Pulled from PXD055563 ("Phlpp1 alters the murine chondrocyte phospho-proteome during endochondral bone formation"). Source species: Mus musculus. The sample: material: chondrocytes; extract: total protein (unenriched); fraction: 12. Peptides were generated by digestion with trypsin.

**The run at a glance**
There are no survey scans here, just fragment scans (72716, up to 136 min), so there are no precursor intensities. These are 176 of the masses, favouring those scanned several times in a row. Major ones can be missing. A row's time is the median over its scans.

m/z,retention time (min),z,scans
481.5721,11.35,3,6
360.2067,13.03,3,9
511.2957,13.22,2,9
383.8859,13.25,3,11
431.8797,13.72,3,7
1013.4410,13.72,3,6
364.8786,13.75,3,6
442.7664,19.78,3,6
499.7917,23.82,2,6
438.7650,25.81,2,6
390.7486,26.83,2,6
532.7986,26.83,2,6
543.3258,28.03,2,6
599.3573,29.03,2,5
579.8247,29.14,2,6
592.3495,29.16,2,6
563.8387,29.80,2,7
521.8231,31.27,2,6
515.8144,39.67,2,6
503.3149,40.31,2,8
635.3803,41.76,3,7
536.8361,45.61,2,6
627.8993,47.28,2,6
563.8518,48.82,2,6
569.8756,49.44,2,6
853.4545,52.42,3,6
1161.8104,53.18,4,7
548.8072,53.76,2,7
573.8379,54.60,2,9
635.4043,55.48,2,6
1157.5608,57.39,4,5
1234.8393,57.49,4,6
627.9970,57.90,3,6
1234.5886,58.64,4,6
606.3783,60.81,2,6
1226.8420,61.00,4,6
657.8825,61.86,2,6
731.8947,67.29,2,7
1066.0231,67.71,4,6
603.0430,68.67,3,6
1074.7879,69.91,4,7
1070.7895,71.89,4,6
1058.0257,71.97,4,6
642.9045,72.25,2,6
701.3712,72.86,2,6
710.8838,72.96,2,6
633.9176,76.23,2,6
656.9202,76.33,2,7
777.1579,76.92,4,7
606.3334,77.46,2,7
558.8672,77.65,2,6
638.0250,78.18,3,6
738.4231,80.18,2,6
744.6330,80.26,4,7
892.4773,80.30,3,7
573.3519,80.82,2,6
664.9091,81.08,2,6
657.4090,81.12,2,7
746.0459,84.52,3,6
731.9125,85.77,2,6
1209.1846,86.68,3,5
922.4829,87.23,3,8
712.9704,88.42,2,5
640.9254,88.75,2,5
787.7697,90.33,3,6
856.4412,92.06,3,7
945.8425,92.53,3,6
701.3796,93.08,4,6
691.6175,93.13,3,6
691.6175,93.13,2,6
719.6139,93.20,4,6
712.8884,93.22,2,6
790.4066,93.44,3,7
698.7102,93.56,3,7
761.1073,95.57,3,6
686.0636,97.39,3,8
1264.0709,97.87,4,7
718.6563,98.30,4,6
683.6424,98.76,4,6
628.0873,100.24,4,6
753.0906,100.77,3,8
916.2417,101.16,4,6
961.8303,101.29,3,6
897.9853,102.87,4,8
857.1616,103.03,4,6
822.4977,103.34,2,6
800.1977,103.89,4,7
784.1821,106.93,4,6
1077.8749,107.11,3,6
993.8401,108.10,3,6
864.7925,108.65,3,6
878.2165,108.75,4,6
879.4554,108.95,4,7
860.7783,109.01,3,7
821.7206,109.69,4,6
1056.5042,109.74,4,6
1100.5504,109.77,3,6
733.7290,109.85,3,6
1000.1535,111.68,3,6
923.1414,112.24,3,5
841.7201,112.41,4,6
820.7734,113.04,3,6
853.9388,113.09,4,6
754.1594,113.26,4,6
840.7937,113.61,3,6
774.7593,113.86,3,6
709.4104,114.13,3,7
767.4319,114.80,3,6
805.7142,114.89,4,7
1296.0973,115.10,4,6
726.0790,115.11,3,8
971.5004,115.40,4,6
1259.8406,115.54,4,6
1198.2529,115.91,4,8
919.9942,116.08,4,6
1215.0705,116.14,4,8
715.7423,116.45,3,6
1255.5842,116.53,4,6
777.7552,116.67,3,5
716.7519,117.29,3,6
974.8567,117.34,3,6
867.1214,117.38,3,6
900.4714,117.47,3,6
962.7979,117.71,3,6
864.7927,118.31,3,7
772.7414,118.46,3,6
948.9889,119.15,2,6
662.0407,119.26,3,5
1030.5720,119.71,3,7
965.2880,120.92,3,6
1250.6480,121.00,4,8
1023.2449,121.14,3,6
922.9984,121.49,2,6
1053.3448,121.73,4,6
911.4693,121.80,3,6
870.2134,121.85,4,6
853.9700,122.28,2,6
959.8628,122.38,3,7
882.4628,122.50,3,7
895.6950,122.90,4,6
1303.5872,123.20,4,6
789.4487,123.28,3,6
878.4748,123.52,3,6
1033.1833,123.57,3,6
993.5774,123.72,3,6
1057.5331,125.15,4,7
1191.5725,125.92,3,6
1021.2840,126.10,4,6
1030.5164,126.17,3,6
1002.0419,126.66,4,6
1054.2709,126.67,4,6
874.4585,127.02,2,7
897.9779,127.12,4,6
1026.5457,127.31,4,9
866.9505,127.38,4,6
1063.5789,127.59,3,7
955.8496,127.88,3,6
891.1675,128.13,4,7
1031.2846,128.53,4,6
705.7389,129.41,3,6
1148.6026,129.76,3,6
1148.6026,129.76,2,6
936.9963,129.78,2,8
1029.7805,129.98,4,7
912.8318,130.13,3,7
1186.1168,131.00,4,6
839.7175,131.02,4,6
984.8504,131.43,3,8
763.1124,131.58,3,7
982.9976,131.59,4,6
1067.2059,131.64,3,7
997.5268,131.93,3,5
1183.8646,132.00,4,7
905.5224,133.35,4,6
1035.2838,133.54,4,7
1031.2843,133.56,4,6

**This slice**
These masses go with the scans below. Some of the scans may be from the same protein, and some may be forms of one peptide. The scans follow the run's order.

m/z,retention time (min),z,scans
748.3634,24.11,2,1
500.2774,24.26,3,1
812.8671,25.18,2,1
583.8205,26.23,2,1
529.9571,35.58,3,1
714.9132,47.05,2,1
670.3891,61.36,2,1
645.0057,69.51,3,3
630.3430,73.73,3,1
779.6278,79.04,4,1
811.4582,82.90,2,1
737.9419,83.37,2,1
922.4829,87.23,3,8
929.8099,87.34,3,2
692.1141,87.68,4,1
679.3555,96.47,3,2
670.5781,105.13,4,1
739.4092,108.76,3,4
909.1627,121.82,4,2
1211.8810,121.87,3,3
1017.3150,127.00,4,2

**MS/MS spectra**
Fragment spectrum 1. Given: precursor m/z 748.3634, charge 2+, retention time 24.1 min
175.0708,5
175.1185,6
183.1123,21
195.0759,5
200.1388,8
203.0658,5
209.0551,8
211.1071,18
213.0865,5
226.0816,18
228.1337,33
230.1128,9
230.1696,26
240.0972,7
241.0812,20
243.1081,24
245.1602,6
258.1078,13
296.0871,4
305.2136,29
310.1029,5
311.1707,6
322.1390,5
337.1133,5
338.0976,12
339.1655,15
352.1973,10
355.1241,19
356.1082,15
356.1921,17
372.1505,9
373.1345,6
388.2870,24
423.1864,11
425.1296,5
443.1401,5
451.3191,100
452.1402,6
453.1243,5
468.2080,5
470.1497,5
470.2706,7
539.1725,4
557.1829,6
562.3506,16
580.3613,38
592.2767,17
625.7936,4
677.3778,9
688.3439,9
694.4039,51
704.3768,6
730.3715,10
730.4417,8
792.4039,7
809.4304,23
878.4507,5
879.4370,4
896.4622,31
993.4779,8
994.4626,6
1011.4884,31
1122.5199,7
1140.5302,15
Fragment ions: 175.0708: internal-DS-CO, 200.1388: a2, 203.0658: internal-DS, 211.1071: b2-NH3, 228.1337: b2, 230.1128: internal-QE-CO, 240.0972: internal-QE-H2O, 243.1081: internal-NQ, 258.1078: internal-QE, 305.2136: cleaved tag, 339.1655: b3-NH3, 355.1241: internal-QED-H2O, 356.1921: b3, 372.1505: internal-NQE, 373.1345: internal-QED, 451.3191: y1, 468.2080: b4-NH3, 562.3506: y2-H2O, 580.3613: y2, 625.7936: y8-H2O 2+, 677.3778: y3-NH3, 694.4039: y3, 792.4039: y4-NH3, 809.4304: y4, 878.4507: y5-H2O, 879.4370: y5-NH3, 896.4622: y5, 993.4779: y6-H2O, 994.4626: y6-NH3, 1011.4884: y6, 1122.5199: y7-H2O, 1140.5302: y7
Suggested sequence: LNQEDSDNEK(tmtpro)
Conf.: 0.99

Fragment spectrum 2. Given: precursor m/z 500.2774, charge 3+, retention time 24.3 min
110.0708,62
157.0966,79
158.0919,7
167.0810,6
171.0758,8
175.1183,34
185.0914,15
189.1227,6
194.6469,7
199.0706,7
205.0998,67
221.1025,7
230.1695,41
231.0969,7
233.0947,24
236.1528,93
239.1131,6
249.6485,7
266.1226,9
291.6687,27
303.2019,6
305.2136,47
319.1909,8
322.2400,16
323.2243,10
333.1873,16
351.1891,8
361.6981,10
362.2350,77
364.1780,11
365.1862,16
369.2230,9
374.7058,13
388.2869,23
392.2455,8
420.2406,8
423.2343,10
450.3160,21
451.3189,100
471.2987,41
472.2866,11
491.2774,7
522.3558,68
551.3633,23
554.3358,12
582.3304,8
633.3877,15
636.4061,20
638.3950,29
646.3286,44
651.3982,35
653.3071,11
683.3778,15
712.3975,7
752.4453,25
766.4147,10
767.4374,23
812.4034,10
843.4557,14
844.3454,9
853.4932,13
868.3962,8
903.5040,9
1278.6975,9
Fragment ions: 110.0708: immonium H, 305.2136: cleaved tag, 362.2350: b1, 365.1862: b4-H2O 2+, 451.3189: y1, 471.2987: a2, 522.3558: y2, 582.3304: b3-CH4SO, 633.3877: y3-H2O, 646.3286: b3, 651.3982: y3, 683.3778: b4-CH4SO, 752.4453: y4, 853.4932: y5
Suggested sequence: (tmtpro)-GHM(ox)TTEAK(tmtpro)
Conf.: 0.99

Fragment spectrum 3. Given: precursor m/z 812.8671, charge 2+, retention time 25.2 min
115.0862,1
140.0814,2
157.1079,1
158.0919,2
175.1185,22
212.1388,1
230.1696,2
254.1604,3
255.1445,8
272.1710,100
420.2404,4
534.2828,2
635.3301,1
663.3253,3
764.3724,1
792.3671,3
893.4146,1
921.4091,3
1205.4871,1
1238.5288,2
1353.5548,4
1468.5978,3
Fragment ions: 157.1079: y1-H2O, 158.0919: y1-NH3, 175.1185: y1, 254.1604: y2-H2O, 255.1445: y2-NH3, 272.1710: y2, 420.2404: b1, 534.2828: b2, 635.3301: a3, 663.3253: b3, 764.3724: a4, 792.3671: b4, 893.4146: a5, 921.4091: b5, 1205.4871: y10, 1238.5288: b8, 1353.5548: b9
Suggested sequence: (tmtpro)-DNEEETTDDPR
Conf.: 0.99

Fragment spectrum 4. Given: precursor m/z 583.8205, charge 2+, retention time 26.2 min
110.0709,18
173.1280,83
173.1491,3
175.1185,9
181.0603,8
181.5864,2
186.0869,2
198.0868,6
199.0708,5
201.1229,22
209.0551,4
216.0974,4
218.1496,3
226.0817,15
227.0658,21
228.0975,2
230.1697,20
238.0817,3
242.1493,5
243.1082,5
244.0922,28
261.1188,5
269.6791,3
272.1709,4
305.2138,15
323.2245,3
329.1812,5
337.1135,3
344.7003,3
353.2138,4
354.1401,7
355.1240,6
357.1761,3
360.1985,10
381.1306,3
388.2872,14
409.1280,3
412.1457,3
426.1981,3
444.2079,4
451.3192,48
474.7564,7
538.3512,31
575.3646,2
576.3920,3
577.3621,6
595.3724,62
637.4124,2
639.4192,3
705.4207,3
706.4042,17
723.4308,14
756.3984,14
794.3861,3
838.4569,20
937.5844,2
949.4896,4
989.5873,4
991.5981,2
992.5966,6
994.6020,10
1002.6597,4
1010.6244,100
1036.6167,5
Fragment ions: 173.1280: a2, 186.0869: internal-QG, 201.1229: b2, 216.0974: internal-QD-CO, 242.1493: internal-LQ, 244.0922: internal-QD, 305.2138: cleaved tag, 329.1812: b3, 353.2138: y4-H2O 2+, 357.1761: internal-LQD, 426.1981: b4-H2O, 444.2079: b4, 451.3192: y1, 474.7564: y6-H2O 2+, 538.3512: y2, 577.3621: y3-H2O, 595.3724: y3, 705.4207: y4-H2O, 706.4042: y4-NH3, 723.4308: y4, 838.4569: y5, 949.4896: y6-NH3
Suggested sequence: SLQDQGSK(tmtpro)
Conf.: 0.99

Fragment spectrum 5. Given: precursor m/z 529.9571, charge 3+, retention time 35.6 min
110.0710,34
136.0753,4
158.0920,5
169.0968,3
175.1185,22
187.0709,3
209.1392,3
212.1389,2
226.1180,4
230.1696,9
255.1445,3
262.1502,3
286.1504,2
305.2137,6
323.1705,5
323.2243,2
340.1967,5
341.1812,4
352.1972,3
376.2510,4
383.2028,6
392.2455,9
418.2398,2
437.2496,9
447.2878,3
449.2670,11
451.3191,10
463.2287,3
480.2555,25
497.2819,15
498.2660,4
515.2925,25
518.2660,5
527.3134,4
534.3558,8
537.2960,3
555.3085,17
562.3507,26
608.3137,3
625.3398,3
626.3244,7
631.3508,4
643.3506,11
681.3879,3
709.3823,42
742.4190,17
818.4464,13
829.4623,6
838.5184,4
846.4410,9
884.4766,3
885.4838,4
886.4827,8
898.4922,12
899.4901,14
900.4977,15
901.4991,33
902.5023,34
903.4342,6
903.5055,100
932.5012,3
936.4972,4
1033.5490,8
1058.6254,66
Fragment ions: 110.0710: immonium H, 136.0753: immonium Y, 158.0920: y1-NH3, 175.1185: y1, 305.2137: cleaved tag, 341.1812: internal-PATA, 392.2455: b1, 418.2398: y4, 497.2819: y5-H2O, 498.2660: y5-NH3, 515.2925: y5, 527.3134: a2, 555.3085: b2, 625.3398: y6-H2O, 626.3244: y6-NH3, 643.3506: y6, 681.3879: a4, 709.3823: b4, 742.4190: y7, 818.4464: a5, 846.4410: b5, 936.4972: y9, 1033.5490: y10
Suggested sequence: (tmtpro)-SYPGHVQPATAR
Conf.: 0.99

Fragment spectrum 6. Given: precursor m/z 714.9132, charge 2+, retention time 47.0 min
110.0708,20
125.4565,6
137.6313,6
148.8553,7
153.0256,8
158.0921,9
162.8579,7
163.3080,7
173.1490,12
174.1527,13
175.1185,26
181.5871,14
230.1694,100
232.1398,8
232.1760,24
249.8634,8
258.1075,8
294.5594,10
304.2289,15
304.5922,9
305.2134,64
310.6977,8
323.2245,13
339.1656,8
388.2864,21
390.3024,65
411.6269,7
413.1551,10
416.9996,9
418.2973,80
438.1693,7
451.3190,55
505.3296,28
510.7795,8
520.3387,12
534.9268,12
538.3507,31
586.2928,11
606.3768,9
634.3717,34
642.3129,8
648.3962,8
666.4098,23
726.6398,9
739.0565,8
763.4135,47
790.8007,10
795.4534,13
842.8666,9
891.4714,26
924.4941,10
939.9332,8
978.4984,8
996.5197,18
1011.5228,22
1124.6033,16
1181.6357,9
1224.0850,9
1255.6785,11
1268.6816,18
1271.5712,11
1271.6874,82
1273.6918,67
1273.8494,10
Fragment ions: 305.2134: cleaved tag, 390.3024: a1, 418.2973: b1, 451.3190: y1, 505.3296: b2, 520.3387: y2-H2O, 538.3507: y2, 606.3768: a3, 634.3717: b3, 648.3962: y3-H2O, 666.4098: y3, 763.4135: b4, 795.4534: y4, 891.4714: b5, 924.4941: y5, 978.4984: b6, 1011.5228: y6
Suggested sequence: (tmtpro)-LSEEQSK(tmtpro)
Conf.: 0.99

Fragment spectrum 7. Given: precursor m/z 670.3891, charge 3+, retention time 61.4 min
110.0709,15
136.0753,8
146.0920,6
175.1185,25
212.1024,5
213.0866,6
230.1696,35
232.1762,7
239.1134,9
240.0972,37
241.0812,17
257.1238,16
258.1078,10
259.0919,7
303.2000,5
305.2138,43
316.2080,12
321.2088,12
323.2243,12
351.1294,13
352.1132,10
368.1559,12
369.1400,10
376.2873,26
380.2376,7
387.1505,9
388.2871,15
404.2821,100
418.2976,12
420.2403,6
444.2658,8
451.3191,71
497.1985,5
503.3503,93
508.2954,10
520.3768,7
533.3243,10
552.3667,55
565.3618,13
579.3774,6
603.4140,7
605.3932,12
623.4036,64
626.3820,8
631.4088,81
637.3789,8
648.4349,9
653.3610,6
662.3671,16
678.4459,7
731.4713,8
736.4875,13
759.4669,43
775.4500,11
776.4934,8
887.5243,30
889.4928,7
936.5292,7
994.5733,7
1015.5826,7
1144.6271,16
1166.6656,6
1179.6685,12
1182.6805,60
Fragment ions: 240.0972: internal-QE-H2O, 241.0812: internal-EE-H2O, 257.1238: internal-QQ, 258.1078: internal-QE, 259.0919: internal-EE, 303.2000: y3-H2O 2+, 305.2138: cleaved tag, 369.1400: internal-QEE-H2O, 376.2873: a1, 387.1505: internal-QEE, 404.2821: b1, 451.3191: y1, 503.3503: b2, 552.3667: y2, 603.4140: a3, 605.3932: y3-H2O, 623.4036: y3, 631.4088: b3, 731.4713: a4, 736.4875: y4, 759.4669: b4, 887.5243: b5, 994.5733: y6, 1015.5826: b6, 1144.6271: b7
Suggested sequence: (tmtpro)-VVQQQQEEIATK(tmtpro)
Conf.: 0.99

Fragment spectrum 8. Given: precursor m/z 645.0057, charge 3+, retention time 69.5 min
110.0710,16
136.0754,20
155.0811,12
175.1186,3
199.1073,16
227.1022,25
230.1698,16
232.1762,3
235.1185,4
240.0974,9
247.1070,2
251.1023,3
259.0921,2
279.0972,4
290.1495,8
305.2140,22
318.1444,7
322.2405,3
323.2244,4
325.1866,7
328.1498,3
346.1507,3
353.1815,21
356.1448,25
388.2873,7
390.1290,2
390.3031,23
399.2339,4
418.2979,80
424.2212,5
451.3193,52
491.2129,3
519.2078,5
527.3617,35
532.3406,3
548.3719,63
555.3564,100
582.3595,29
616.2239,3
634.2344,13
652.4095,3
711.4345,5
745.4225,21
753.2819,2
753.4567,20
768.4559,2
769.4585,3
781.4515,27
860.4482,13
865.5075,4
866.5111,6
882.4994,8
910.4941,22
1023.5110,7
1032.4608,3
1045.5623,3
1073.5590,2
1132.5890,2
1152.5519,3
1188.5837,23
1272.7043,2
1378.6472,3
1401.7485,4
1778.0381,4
Fragment ions: 110.0710: immonium H, 136.0754: immonium Y, 199.1073: internal-PE-CO, 227.1022: internal-PE, 235.1185: internal-HP, 251.1023: internal-YD-CO, 259.0921: internal-EE, 279.0972: internal-YD, 305.2140: cleaved tag, 356.1448: internal-PEE, 390.3031: a1, 418.2979: b1, 451.3193: y1, 519.2078: internal-PEEY, 527.3617: a2, 555.3564: b2, 582.3595: y2, 634.2344: internal-PEEYD, 652.4095: b3, 745.4225: y3, 753.4567: a4, 781.4515: b4, 860.4482: y4, 882.4994: a5, 910.4941: b5, 1023.5110: y5, 1045.5623: a6, 1073.5590: b6, 1152.5519: y6, 1188.5837: b7, 1378.6472: y8
Suggested sequence: (tmtpro)-LHPEEYDYMK(tmtpro)
Conf.: 0.99

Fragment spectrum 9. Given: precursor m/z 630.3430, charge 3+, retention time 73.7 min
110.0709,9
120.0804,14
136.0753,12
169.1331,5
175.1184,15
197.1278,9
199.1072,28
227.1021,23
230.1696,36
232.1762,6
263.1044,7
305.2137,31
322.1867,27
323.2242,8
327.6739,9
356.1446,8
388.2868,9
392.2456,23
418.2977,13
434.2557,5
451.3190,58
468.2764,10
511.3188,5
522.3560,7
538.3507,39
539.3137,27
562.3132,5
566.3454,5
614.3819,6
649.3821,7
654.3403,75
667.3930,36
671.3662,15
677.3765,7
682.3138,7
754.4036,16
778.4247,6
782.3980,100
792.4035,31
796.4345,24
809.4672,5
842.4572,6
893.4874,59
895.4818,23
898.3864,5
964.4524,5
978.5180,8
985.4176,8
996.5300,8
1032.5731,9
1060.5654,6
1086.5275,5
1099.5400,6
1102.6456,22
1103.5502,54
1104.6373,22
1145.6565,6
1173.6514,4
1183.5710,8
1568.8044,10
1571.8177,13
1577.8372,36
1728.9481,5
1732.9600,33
Fragment ions: 120.0804: immonium F, 199.1072: internal-TP, 227.1021: internal-PE, 263.1044: internal-FD, 305.2137: cleaved tag, 356.1446: internal-PEE, 392.2456: b1, 451.3190: y1, 511.3188: a2, 538.3507: y2, 539.3137: b2, 649.3821: y3-H2O, 654.3403: b3, 667.3930: y3, 754.4036: a4, 778.4247: y4-H2O, 782.3980: b4, 796.4345: y4, 893.4874: y5, 895.4818: b5, 978.5180: b6-H2O, 996.5300: b6
Suggested sequence: (tmtpro)-SFDQLTPEESK(tmtpro)
Conf.: 0.99

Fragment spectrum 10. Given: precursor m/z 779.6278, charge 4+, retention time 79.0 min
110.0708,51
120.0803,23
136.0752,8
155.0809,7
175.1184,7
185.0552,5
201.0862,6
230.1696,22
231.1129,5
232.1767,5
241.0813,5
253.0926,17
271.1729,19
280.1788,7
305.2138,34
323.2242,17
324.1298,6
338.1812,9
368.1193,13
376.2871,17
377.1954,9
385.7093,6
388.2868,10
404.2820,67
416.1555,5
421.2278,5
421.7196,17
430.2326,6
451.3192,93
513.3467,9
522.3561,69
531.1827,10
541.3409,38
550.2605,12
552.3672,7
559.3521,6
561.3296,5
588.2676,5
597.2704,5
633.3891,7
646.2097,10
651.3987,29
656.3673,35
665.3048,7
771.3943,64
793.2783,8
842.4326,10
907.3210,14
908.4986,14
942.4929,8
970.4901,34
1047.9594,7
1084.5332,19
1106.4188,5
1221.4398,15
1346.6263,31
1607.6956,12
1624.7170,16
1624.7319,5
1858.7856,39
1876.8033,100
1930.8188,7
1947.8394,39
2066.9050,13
Fragment ions: 110.0708: immonium H, 120.0803: immonium F, 136.0752: immonium Y, 201.0862: internal-AE, 253.0926: internal-HN(deam), 271.1729: b2 2+, 305.2138: cleaved tag, 324.1298: internal-HDA, 368.1193: internal-HN(deam)D, 376.2871: a1, 377.1954: b4-H2O 2+, 404.2820: b1, 416.1555: internal-YDH, 421.7196: b5 2+, 451.3192: y1, 513.3467: a2, 522.3561: y2, 531.1827: internal-DYDH, 541.3409: b2, 633.3891: y3-H2O, 651.3987: y3, 656.3673: b3, 665.3048: b9-NH3 2+, 771.3943: b4, 842.4326: b5, 908.4986: y6, 942.4929: a6, 970.4901: b6, 1047.9594: b15 2+, 1084.5332: b7, 1346.6263: b9, 1607.6956: b11-NH3, 1624.7170: b11, 1858.7856: b13-H2O, 1876.8033: b13, 1930.8188: b14-NH3, 1947.8394: b14
Suggested sequence: (tmtpro)-VHN(deam)DAQNFDYDHDAFLGAEEAK(tmtpro)
Conf.: 0.99

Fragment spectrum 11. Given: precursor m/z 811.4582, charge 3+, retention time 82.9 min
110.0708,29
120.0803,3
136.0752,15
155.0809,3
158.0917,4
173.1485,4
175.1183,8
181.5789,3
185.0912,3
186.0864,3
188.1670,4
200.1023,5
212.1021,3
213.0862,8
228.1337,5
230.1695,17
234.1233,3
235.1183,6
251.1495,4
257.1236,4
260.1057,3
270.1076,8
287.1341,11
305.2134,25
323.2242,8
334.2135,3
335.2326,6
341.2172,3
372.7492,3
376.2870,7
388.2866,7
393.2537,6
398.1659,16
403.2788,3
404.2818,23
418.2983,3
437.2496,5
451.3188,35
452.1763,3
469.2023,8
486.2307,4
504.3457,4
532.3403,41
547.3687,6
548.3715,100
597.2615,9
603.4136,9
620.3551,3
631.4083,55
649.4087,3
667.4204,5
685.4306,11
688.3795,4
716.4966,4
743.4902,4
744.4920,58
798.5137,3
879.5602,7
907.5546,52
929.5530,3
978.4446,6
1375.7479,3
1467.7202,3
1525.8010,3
Fragment ions: 110.0708: immonium H, 136.0752: immonium Y, 158.0917: internal-GQ-CO, 185.0912: internal-PD-CO, 186.0864: internal-GQ, 200.1023: internal-QA, 213.0862: internal-PD, 228.1337: internal-QV, 235.1183: internal-HP, 251.1495: internal-IH, 257.1236: internal-GQA, 260.1057: internal-QM, 270.1076: internal-PDG, 305.2134: cleaved tag, 341.2172: internal-QVL, 376.2870: a1, 398.1659: internal-PDGQ, 404.2818: b1, 451.3188: y1, 469.2023: internal-PDGQA, 504.3457: a2, 532.3403: b2, 548.3715: y2, 597.2615: internal-PDGQAQ, 603.4136: a3, 631.4083: b3, 667.4204: y3-H2O, 685.4306: y3, 716.4966: a4, 744.4920: b4, 798.5137: y4, 879.5602: a5, 907.5546: b5, 929.5530: y5, 1375.7479: b10, 1525.8010: y11
Suggested sequence: (tmtpro)-VQVLYPDGQAQMIHPK(tmtpro)
Conf.: 0.99

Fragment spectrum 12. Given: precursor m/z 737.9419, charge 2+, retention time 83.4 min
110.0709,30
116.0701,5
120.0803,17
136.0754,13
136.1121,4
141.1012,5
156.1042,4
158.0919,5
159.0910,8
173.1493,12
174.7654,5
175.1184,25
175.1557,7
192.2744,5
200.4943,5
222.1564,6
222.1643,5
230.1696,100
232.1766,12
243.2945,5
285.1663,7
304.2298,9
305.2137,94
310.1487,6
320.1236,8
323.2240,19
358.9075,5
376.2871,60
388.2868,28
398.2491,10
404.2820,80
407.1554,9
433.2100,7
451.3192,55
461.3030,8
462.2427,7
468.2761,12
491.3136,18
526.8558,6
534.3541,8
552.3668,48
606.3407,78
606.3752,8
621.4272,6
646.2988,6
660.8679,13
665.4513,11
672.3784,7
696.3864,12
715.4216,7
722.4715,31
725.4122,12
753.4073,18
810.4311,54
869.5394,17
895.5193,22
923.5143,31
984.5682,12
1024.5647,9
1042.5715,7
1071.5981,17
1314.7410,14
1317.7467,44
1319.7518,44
Fragment ions: 120.0803: immonium F, 305.2137: cleaved tag, 320.1236: internal-DFG, 376.2871: a1, 404.2820: b1, 407.1554: internal-SDFG, 433.2100: internal-DFGL, 451.3192: y1, 491.3136: b2, 534.3541: y2-H2O, 552.3668: y2, 606.3407: b3, 665.4513: y3, 722.4715: y4, 725.4122: a4, 753.4073: b4, 810.4311: b5, 869.5394: y5, 895.5193: a6, 923.5143: b6, 984.5682: y6, 1024.5647: b7, 1071.5981: y7
Suggested sequence: (tmtpro)-VSDFGLTK(tmtpro)
Conf.: 0.99

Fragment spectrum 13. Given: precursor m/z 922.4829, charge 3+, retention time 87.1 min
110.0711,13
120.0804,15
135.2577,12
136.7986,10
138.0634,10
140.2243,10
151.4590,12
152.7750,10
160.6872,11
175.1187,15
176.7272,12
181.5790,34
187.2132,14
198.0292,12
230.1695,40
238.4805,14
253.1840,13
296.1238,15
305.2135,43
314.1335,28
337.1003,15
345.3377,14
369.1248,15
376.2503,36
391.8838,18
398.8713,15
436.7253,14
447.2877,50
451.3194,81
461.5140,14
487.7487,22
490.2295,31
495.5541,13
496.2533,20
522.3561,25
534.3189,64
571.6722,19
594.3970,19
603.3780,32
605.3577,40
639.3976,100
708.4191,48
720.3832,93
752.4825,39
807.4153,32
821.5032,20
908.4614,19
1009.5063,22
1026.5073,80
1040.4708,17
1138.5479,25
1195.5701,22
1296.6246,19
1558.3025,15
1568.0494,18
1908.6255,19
Fragment ions: 120.0804: immonium F, 296.1238: internal-PTD-H2O, 305.2135: cleaved tag, 314.1335: internal-PTD, 376.2503: b1, 447.2877: b2, 451.3194: y1, 534.3189: b3, 605.3577: b4, 639.3976: y3, 720.3832: b5, 752.4825: y4, 807.4153: b6, 908.4614: b7, 1009.5063: b8, 1138.5479: b9, 1195.5701: b10, 1296.6246: b11
Suggested sequence: (tmtpro)-AASADSTTEGTPTDGFTVLSTK(tmtpro)
Conf.: 0.99

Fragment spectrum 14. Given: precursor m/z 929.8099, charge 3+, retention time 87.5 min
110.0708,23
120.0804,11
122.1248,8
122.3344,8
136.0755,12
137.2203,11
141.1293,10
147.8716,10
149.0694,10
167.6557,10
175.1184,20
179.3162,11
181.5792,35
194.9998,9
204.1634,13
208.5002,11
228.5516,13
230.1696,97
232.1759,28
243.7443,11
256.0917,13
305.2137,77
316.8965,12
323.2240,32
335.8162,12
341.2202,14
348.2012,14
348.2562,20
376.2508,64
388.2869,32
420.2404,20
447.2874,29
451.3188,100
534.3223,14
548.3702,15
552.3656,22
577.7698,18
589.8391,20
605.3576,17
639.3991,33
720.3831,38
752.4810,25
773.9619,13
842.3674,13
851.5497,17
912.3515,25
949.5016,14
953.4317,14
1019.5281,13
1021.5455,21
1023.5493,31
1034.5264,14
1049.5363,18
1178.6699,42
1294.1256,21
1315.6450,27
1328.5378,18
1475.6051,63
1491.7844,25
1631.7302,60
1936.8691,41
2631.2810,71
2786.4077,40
Against scan 13, the neutral mass is about 21.98 Da heavier. Shared peaks include scan 13's b1, b2, b3, b4, b5, y1, y3 and y4.
Fragment ions: 120.0804: immonium F, 305.2137: cleaved tag, 348.2562: a1, 376.2508: b1, 447.2874: b2, 451.3188: y1, 534.3223: b3, 552.3656: y2, 605.3576: b4, 639.3991: y3, 720.3831: b5, 752.4810: y4, 851.5497: y5, 1034.5264: y17 2+, 1491.7844: y11, 1631.7302: b14, 1936.8691: b17
Suggested sequence: (tmtpro)-AASADSTTEGTPTDGFTVLSTK(tmtpro) plus a sodium ion in place of a proton (+21.982 Da), site not determined
Conf.: 0.90

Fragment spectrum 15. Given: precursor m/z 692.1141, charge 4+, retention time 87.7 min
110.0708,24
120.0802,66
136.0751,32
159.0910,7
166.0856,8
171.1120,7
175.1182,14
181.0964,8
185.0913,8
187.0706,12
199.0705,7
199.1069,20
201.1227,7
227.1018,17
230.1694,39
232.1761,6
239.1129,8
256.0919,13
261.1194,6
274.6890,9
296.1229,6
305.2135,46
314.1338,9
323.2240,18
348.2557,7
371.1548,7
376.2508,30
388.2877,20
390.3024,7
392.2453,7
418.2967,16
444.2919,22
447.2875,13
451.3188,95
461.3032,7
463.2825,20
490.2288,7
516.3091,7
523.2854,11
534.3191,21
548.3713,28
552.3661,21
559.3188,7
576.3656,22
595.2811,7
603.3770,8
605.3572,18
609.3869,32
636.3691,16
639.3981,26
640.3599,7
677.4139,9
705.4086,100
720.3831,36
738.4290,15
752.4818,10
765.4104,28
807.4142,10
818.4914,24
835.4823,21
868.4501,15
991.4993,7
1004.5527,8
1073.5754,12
Same neutral mass as scan 13, in a different charge state. Shared peaks include that scan's b2, b3, b4, b5, b6, y1, y3 and y4.
Fragment ions: 120.0802: immonium F, 296.1229: internal-PTD-H2O, 305.2135: cleaved tag, 314.1338: internal-PTD, 348.2557: a1, 371.1548: internal-PTDG, 376.2508: b1, 447.2875: b2, 451.3188: y1, 516.3091: b3-H2O, 534.3191: b3, 552.3661: y2, 605.3572: b4, 639.3981: y3, 720.3831: b5, 752.4818: y4, 807.4142: b6, 991.4993: b8-H2O
Suggested sequence: (tmtpro)-AASADSTTEGTPTDGFTVLSTK(tmtpro)
Conf.: 0.99
Looks chimeric with: (tmtpro)-ASLEIGESFPEGTK(tmtpro) (3+, m/z 691.72): 463.2825: b2, 576.3656: b3, 609.3869: y3, 705.4086: b4, 738.4290: y4, 818.4914: b5, 835.4823: y5, 1004.5527: b7

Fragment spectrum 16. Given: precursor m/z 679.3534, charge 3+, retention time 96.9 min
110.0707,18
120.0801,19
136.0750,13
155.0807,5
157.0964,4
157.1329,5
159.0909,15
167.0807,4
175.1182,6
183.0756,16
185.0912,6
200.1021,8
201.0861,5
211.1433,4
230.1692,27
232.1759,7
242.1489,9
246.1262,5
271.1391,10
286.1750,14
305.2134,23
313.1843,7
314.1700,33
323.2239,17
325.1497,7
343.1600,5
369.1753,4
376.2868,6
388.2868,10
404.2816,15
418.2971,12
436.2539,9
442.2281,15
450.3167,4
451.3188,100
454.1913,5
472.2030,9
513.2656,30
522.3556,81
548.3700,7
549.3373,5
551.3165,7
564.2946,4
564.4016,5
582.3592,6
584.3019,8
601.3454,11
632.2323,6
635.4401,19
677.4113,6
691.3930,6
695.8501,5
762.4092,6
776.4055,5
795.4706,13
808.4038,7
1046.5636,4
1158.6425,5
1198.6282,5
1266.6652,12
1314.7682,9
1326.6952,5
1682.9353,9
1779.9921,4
Fragment ions: 157.0964: internal-PS-CO, 159.0909: immonium W, 167.0807: internal-PS-H2O, 183.0756: b2-H2O, 185.0912: internal-PS, 200.1021: internal-QA, 201.0861: b2, 242.1489: internal-IQ, 271.1391: internal-QAA, 286.1750: a3, 305.2134: cleaved tag, 313.1843: internal-AIQ, 314.1700: b3, 343.1600: internal-PSGT, 442.2281: b4, 451.3188: y1, 472.2030: internal-PSGTE, 513.2656: b5, 522.3556: y2, 584.3019: b6, 632.2323: internal-PSGTEC(cam), 635.4401: y3, 795.4706: y4, 1266.6652: y9
Suggested sequence: (ac)-SAIQAAWPSGTEC(cam)IAK(tmtpro)
Conf.: 0.99

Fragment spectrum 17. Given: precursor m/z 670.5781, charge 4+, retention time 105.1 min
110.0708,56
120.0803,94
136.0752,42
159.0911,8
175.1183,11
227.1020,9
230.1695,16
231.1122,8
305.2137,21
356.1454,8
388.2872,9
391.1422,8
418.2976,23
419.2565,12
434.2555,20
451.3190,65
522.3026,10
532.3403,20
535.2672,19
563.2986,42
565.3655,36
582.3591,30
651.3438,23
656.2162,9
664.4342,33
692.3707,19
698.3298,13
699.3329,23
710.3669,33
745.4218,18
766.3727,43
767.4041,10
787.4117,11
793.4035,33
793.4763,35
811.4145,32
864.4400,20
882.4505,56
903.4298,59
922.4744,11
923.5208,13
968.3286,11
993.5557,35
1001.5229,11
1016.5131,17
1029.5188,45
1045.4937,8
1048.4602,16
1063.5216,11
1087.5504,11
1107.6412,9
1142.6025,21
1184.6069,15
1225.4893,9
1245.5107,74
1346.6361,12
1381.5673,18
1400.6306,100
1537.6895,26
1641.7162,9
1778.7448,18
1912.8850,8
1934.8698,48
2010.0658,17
Compared with scan 8, the neutral mass is about 746.29 Da heavier. Shared peaks include scan 8's y1, y2 and y3. Shifted by that mass: scan 8's b7 to 1934.8698 (b13 here).
Fragment ions: 110.0708: immonium H, 120.0803: immonium F, 136.0752: immonium Y, 227.1020: internal-PE, 305.2137: cleaved tag, 356.1454: internal-PEE, 434.2555: b1, 451.3190: y1, 563.2986: b2, 582.3591: y2, 656.2162: internal-PEEYD(na), 710.3669: b3, 745.4218: y3, 793.4035: b4-H2O, 811.4145: b4, 864.4400: b5-H2O, 882.4505: b5, 1001.5229: a6, 1029.5188: b6, 1045.4937: y5, 1142.6025: b7, 1400.6306: y8, 1537.6895: y9, 1934.8698: b13
Suggested sequence: (tmtpro)-EEFTAFLHPEEYDYMK(tmtpro) with a sodium ion in place of a proton (+21.982 Da) (unlocalised)
Conf.: 0.90

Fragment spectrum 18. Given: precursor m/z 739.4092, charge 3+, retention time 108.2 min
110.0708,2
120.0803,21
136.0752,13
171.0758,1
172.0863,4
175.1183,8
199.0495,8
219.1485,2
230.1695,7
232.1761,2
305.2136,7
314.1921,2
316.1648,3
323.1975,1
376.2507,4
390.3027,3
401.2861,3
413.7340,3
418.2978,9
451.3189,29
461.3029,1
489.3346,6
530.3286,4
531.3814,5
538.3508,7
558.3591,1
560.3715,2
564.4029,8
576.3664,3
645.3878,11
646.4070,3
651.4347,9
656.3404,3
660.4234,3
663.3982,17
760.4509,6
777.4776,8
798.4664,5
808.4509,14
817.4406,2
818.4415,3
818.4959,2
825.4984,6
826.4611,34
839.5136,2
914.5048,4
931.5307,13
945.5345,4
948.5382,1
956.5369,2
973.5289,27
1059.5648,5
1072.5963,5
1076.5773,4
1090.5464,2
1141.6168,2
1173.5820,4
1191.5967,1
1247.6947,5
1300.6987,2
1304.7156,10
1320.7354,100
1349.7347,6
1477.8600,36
Fragment ions: 120.0803: immonium F, 136.0752: immonium Y, 305.2136: cleaved tag, 376.2507: b1, 451.3189: y1, 489.3346: b2, 558.3591: b3-H2O, 564.4029: y2, 576.3664: b3, 645.3878: b4-H2O, 651.4347: y3, 663.3982: b4, 798.4664: a5, 808.4509: b5-H2O, 825.4984: y5, 826.4611: b5, 945.5345: a6, 956.5369: y6, 973.5289: b6, 1072.5963: b7, 1141.6168: b8-H2O
Suggested sequence: (tmtpro)-AISSYFVSTMSSSIK(tmtpro)
Conf.: 0.99

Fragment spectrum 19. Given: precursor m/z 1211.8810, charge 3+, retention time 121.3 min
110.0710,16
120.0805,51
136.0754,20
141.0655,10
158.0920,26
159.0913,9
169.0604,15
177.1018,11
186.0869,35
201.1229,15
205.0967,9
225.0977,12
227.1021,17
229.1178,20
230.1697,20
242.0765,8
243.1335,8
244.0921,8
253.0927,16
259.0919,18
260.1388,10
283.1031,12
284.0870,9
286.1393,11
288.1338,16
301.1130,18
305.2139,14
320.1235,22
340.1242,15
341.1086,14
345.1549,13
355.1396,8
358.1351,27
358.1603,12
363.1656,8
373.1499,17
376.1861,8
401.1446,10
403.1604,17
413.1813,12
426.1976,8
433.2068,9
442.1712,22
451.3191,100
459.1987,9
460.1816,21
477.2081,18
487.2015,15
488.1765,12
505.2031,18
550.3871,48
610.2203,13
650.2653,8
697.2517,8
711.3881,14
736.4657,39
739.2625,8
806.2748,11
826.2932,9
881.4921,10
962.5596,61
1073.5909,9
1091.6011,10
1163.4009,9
Fragment ions: 110.0710: immonium H, 120.0805: immonium F, 136.0754: immonium Y, 158.0920: a2, 159.0913: immonium W, 169.0604: b2-NH3, 177.1018: internal-GF-CO, 186.0869: b2, 201.1229: internal-ID-CO, 205.0967: internal-GF, 225.0977: internal-SH, 227.1021: internal-EP, 229.1178: internal-ID, 243.1335: internal-LE, 244.0921: internal-ADG, 253.0927: internal-HD, 259.0919: internal-EE, 283.1031: b3-H2O, 284.0870: b3-NH3, 286.1393: internal-IGD, 301.1130: b3, 305.2139: cleaved tag, 320.1235: internal-DGF, 340.1242: b4-H2O, 341.1086: b4-NH3, 358.1351: b4, 358.1603: internal-DLE, 376.1861: internal-FID, 413.1813: internal-PEW, 433.2068: internal-DGFI, 451.3191: y1, 477.2081: a5, 487.2015: internal-DLEE, 488.1765: b5-NH3, 505.2031: b5, 550.3871: y2, 736.4657: y3, 962.5596: y5, 1073.5909: y6-H2O, 1091.6011: y6
Suggested sequence: NADGFIDLEEYIGDMYSHDGNADEPEWVK(tmtpro)
Conf.: 0.90

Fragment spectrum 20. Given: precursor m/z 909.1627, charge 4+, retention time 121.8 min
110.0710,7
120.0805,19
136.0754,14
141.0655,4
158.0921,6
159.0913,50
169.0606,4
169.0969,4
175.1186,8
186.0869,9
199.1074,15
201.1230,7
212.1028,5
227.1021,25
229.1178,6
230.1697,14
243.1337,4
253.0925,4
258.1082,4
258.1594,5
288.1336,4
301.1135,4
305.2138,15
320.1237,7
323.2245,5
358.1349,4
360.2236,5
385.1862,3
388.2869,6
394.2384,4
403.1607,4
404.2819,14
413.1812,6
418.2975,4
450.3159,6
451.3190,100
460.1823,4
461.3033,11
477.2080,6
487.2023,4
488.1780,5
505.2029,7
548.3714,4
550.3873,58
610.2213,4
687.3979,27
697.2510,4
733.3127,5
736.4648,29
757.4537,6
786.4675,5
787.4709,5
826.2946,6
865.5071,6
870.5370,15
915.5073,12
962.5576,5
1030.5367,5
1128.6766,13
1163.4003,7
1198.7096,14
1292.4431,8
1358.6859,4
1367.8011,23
Same neutral mass as scan 19, in a different charge state. Shared peaks include scan 19's b2, b3, b4, b5, y1, y2, y3 and y5.
Fragment ions: 110.0710: immonium H, 120.0805: immonium F, 136.0754: immonium Y, 158.0921: a2, 159.0913: immonium W, 169.0606: b2-NH3, 186.0869: b2, 199.1074: internal-EP-CO, 201.1230: internal-ID-CO, 227.1021: internal-EP, 229.1178: internal-ID, 243.1337: internal-LE, 253.0925: internal-HD, 301.1135: b3, 305.2138: cleaved tag, 320.1237: internal-DGF, 358.1349: b4, 360.2236: y3-NH3 2+, 413.1812: internal-PEW, 451.3190: y1, 477.2080: a5, 487.2023: internal-DLEE, 488.1780: b5-NH3, 505.2029: b5, 550.3873: y2, 733.3127: b7, 736.4648: y3, 865.5071: y4, 962.5576: y5
Suggested sequence: NADGFIDLEEYIGDMYSHDGNADEPEWVK(tmtpro)
Conf.: 0.90

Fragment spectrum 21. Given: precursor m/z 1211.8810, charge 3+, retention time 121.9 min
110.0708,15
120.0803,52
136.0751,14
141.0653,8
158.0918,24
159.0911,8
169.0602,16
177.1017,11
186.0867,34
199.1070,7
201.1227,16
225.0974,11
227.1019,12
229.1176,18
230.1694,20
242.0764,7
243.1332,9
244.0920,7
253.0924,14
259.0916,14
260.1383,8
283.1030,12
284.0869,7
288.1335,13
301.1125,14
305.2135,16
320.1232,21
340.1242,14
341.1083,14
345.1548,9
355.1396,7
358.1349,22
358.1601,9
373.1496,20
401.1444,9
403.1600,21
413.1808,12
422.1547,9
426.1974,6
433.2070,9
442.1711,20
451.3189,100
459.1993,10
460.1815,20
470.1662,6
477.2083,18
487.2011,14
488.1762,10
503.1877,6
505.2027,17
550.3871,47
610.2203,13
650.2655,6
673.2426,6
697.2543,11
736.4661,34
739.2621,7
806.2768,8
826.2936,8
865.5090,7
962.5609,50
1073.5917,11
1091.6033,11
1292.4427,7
The same precursor as scan 19. Shared peaks include scan 19's b3, b4, b5, y1, y2, y3, y5 and y6.
Fragment ions: 110.0708: immonium H, 120.0803: immonium F, 136.0751: immonium Y, 158.0918: a2, 159.0911: immonium W, 169.0602: b2-NH3, 186.0867: b2, 199.1070: internal-EP-CO, 201.1227: internal-ID-CO, 225.0974: internal-SH, 227.1019: internal-EP, 229.1176: internal-ID, 243.1332: internal-LE, 244.0920: internal-ADG, 253.0924: internal-HD, 259.0916: internal-EE, 283.1030: b3-H2O, 284.0869: b3-NH3, 301.1125: b3, 305.2135: cleaved tag, 320.1232: internal-DGF, 340.1242: b4-H2O, 341.1083: b4-NH3, 358.1349: b4, 358.1601: internal-DLE, 413.1808: internal-PEW, 422.1547: internal-EEY, 433.2070: internal-DGFI, 451.3189: y1, 477.2083: a5, 487.2011: internal-DLEE, 488.1762: b5-NH3, 503.1877: internal-YSHD, 505.2027: b5, 550.3871: y2, 736.4661: y3, 865.5090: y4, 962.5609: y5, 1073.5917: y6-H2O, 1091.6033: y6
Suggested sequence: NADGFIDLEEYIGDMYSHDGNADEPEWVK(tmtpro)
Conf.: 0.90

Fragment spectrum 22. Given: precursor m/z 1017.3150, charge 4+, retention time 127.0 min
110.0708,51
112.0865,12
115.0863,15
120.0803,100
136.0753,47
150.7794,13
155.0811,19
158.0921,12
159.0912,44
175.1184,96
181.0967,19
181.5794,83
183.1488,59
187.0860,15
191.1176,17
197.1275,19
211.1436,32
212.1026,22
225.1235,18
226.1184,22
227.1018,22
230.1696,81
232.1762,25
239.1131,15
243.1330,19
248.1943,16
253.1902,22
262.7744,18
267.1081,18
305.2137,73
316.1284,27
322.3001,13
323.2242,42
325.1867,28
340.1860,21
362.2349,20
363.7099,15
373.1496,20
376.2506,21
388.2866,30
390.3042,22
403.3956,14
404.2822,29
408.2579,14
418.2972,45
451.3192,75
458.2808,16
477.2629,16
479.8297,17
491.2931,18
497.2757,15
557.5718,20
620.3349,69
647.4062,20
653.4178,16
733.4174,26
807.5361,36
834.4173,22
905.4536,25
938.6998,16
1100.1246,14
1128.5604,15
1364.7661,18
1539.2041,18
Fragment ions: nothing assigned
Suggested sequence: unknown

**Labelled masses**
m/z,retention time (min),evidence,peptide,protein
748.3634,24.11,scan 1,LNQEDSDNEK(tmtpro),Hook3
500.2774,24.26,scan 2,(tmtpro)-GHM(ox)TTEAK(tmtpro),Cdc5l
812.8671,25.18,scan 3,(tmtpro)-DNEEETTDDPR,Cdc5l
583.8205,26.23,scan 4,SLQDQGSK(tmtpro),Hook3
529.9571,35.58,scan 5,(tmtpro)-SYPGHVQPATAR,Hook3
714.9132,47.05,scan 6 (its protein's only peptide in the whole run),(tmtpro)-LSEEQSK(tmtpro),Ttc9 (rests on one peptide)
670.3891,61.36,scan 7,(tmtpro)-VVQQQQEEIATK(tmtpro),Ints4
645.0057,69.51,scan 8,(tmtpro)-LHPEEYDYMK(tmtpro),Calu
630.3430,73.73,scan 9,(tmtpro)-SFDQLTPEESK(tmtpro),Calu
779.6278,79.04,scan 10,(tmtpro)-VHN(deam)DAQNFDYDHDAFLGAEEAK(tmtpro),Calu
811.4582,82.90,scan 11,(tmtpro)-VQVLYPDGQAQMIHPK(tmtpro),Ints4
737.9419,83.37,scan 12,(tmtpro)-VSDFGLTK(tmtpro),Csk
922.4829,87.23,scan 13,(tmtpro)-AASADSTTEGTPTDGFTVLSTK(tmtpro),Macroh2a1
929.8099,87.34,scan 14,(tmtpro)-AASADSTTEGTPTDGFTVLSTK(tmtpro) + a sodium ion in place of a proton (+21.982 Da) (site open),Macroh2a1
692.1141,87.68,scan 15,(tmtpro)-AASADSTTEGTPTDGFTVLSTK(tmtpro),Macroh2a1
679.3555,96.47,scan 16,(ac)-SAIQAAWPSGTEC(cam)IAK(tmtpro),Csk
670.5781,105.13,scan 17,"(tmtpro)-EEFTAFLHPEEYDYMK(tmtpro) plus a sodium ion in place of a proton (+21.982 Da), site not determined",Calu
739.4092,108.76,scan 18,(tmtpro)-AISSYFVSTMSSSIK(tmtpro),Macroh2a1
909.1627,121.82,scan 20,NADGFIDLEEYIGDMYSHDGNADEPEWVK(tmtpro),Calu
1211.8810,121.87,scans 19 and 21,NADGFIDLEEYIGDMYSHDGNADEPEWVK(tmtpro),Calu
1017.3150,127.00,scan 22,no label,-

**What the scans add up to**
- Scans 1, 4 and 5: 3 peptides of Protein Hook homolog 3 (Hook3, Q8BUK6). These scans cover residues 479-488, 530-537 and 707-718 of its 718 residues.
- Scans 2 and 3: 2 peptides of Cell division cycle 5-like protein (Cdc5l, Q6A068). These scans cover residues 111-121 and 701-708 of its 802 residues.
- Scans 7 and 11: 2 peptides of Integrator complex subunit 4 (Ints4, Q8CIM8). These scans cover residues 16-27 and 864-879 of its 964 residues.
- Scans 8, 9, 10, 17, 19, 20 and 21: 5 peptides of Calumenin (Calu, O35887). These scans cover residues 38-70, 174-189 and 203-231 of its 315 residues.
- Scans 12 and 16: 2 peptides of Tyrosine-protein kinase CSK (Csk, P41241). These scans cover residues 2-17 and 330-337 of its 450 residues.
- Scans 13, 14, 15 and 18: 2 peptides of Core histone macro-H2A.1 (Macroh2a1, Q9QZQ8). These scans cover residues 168-189 and 330-344 of its 369 residues.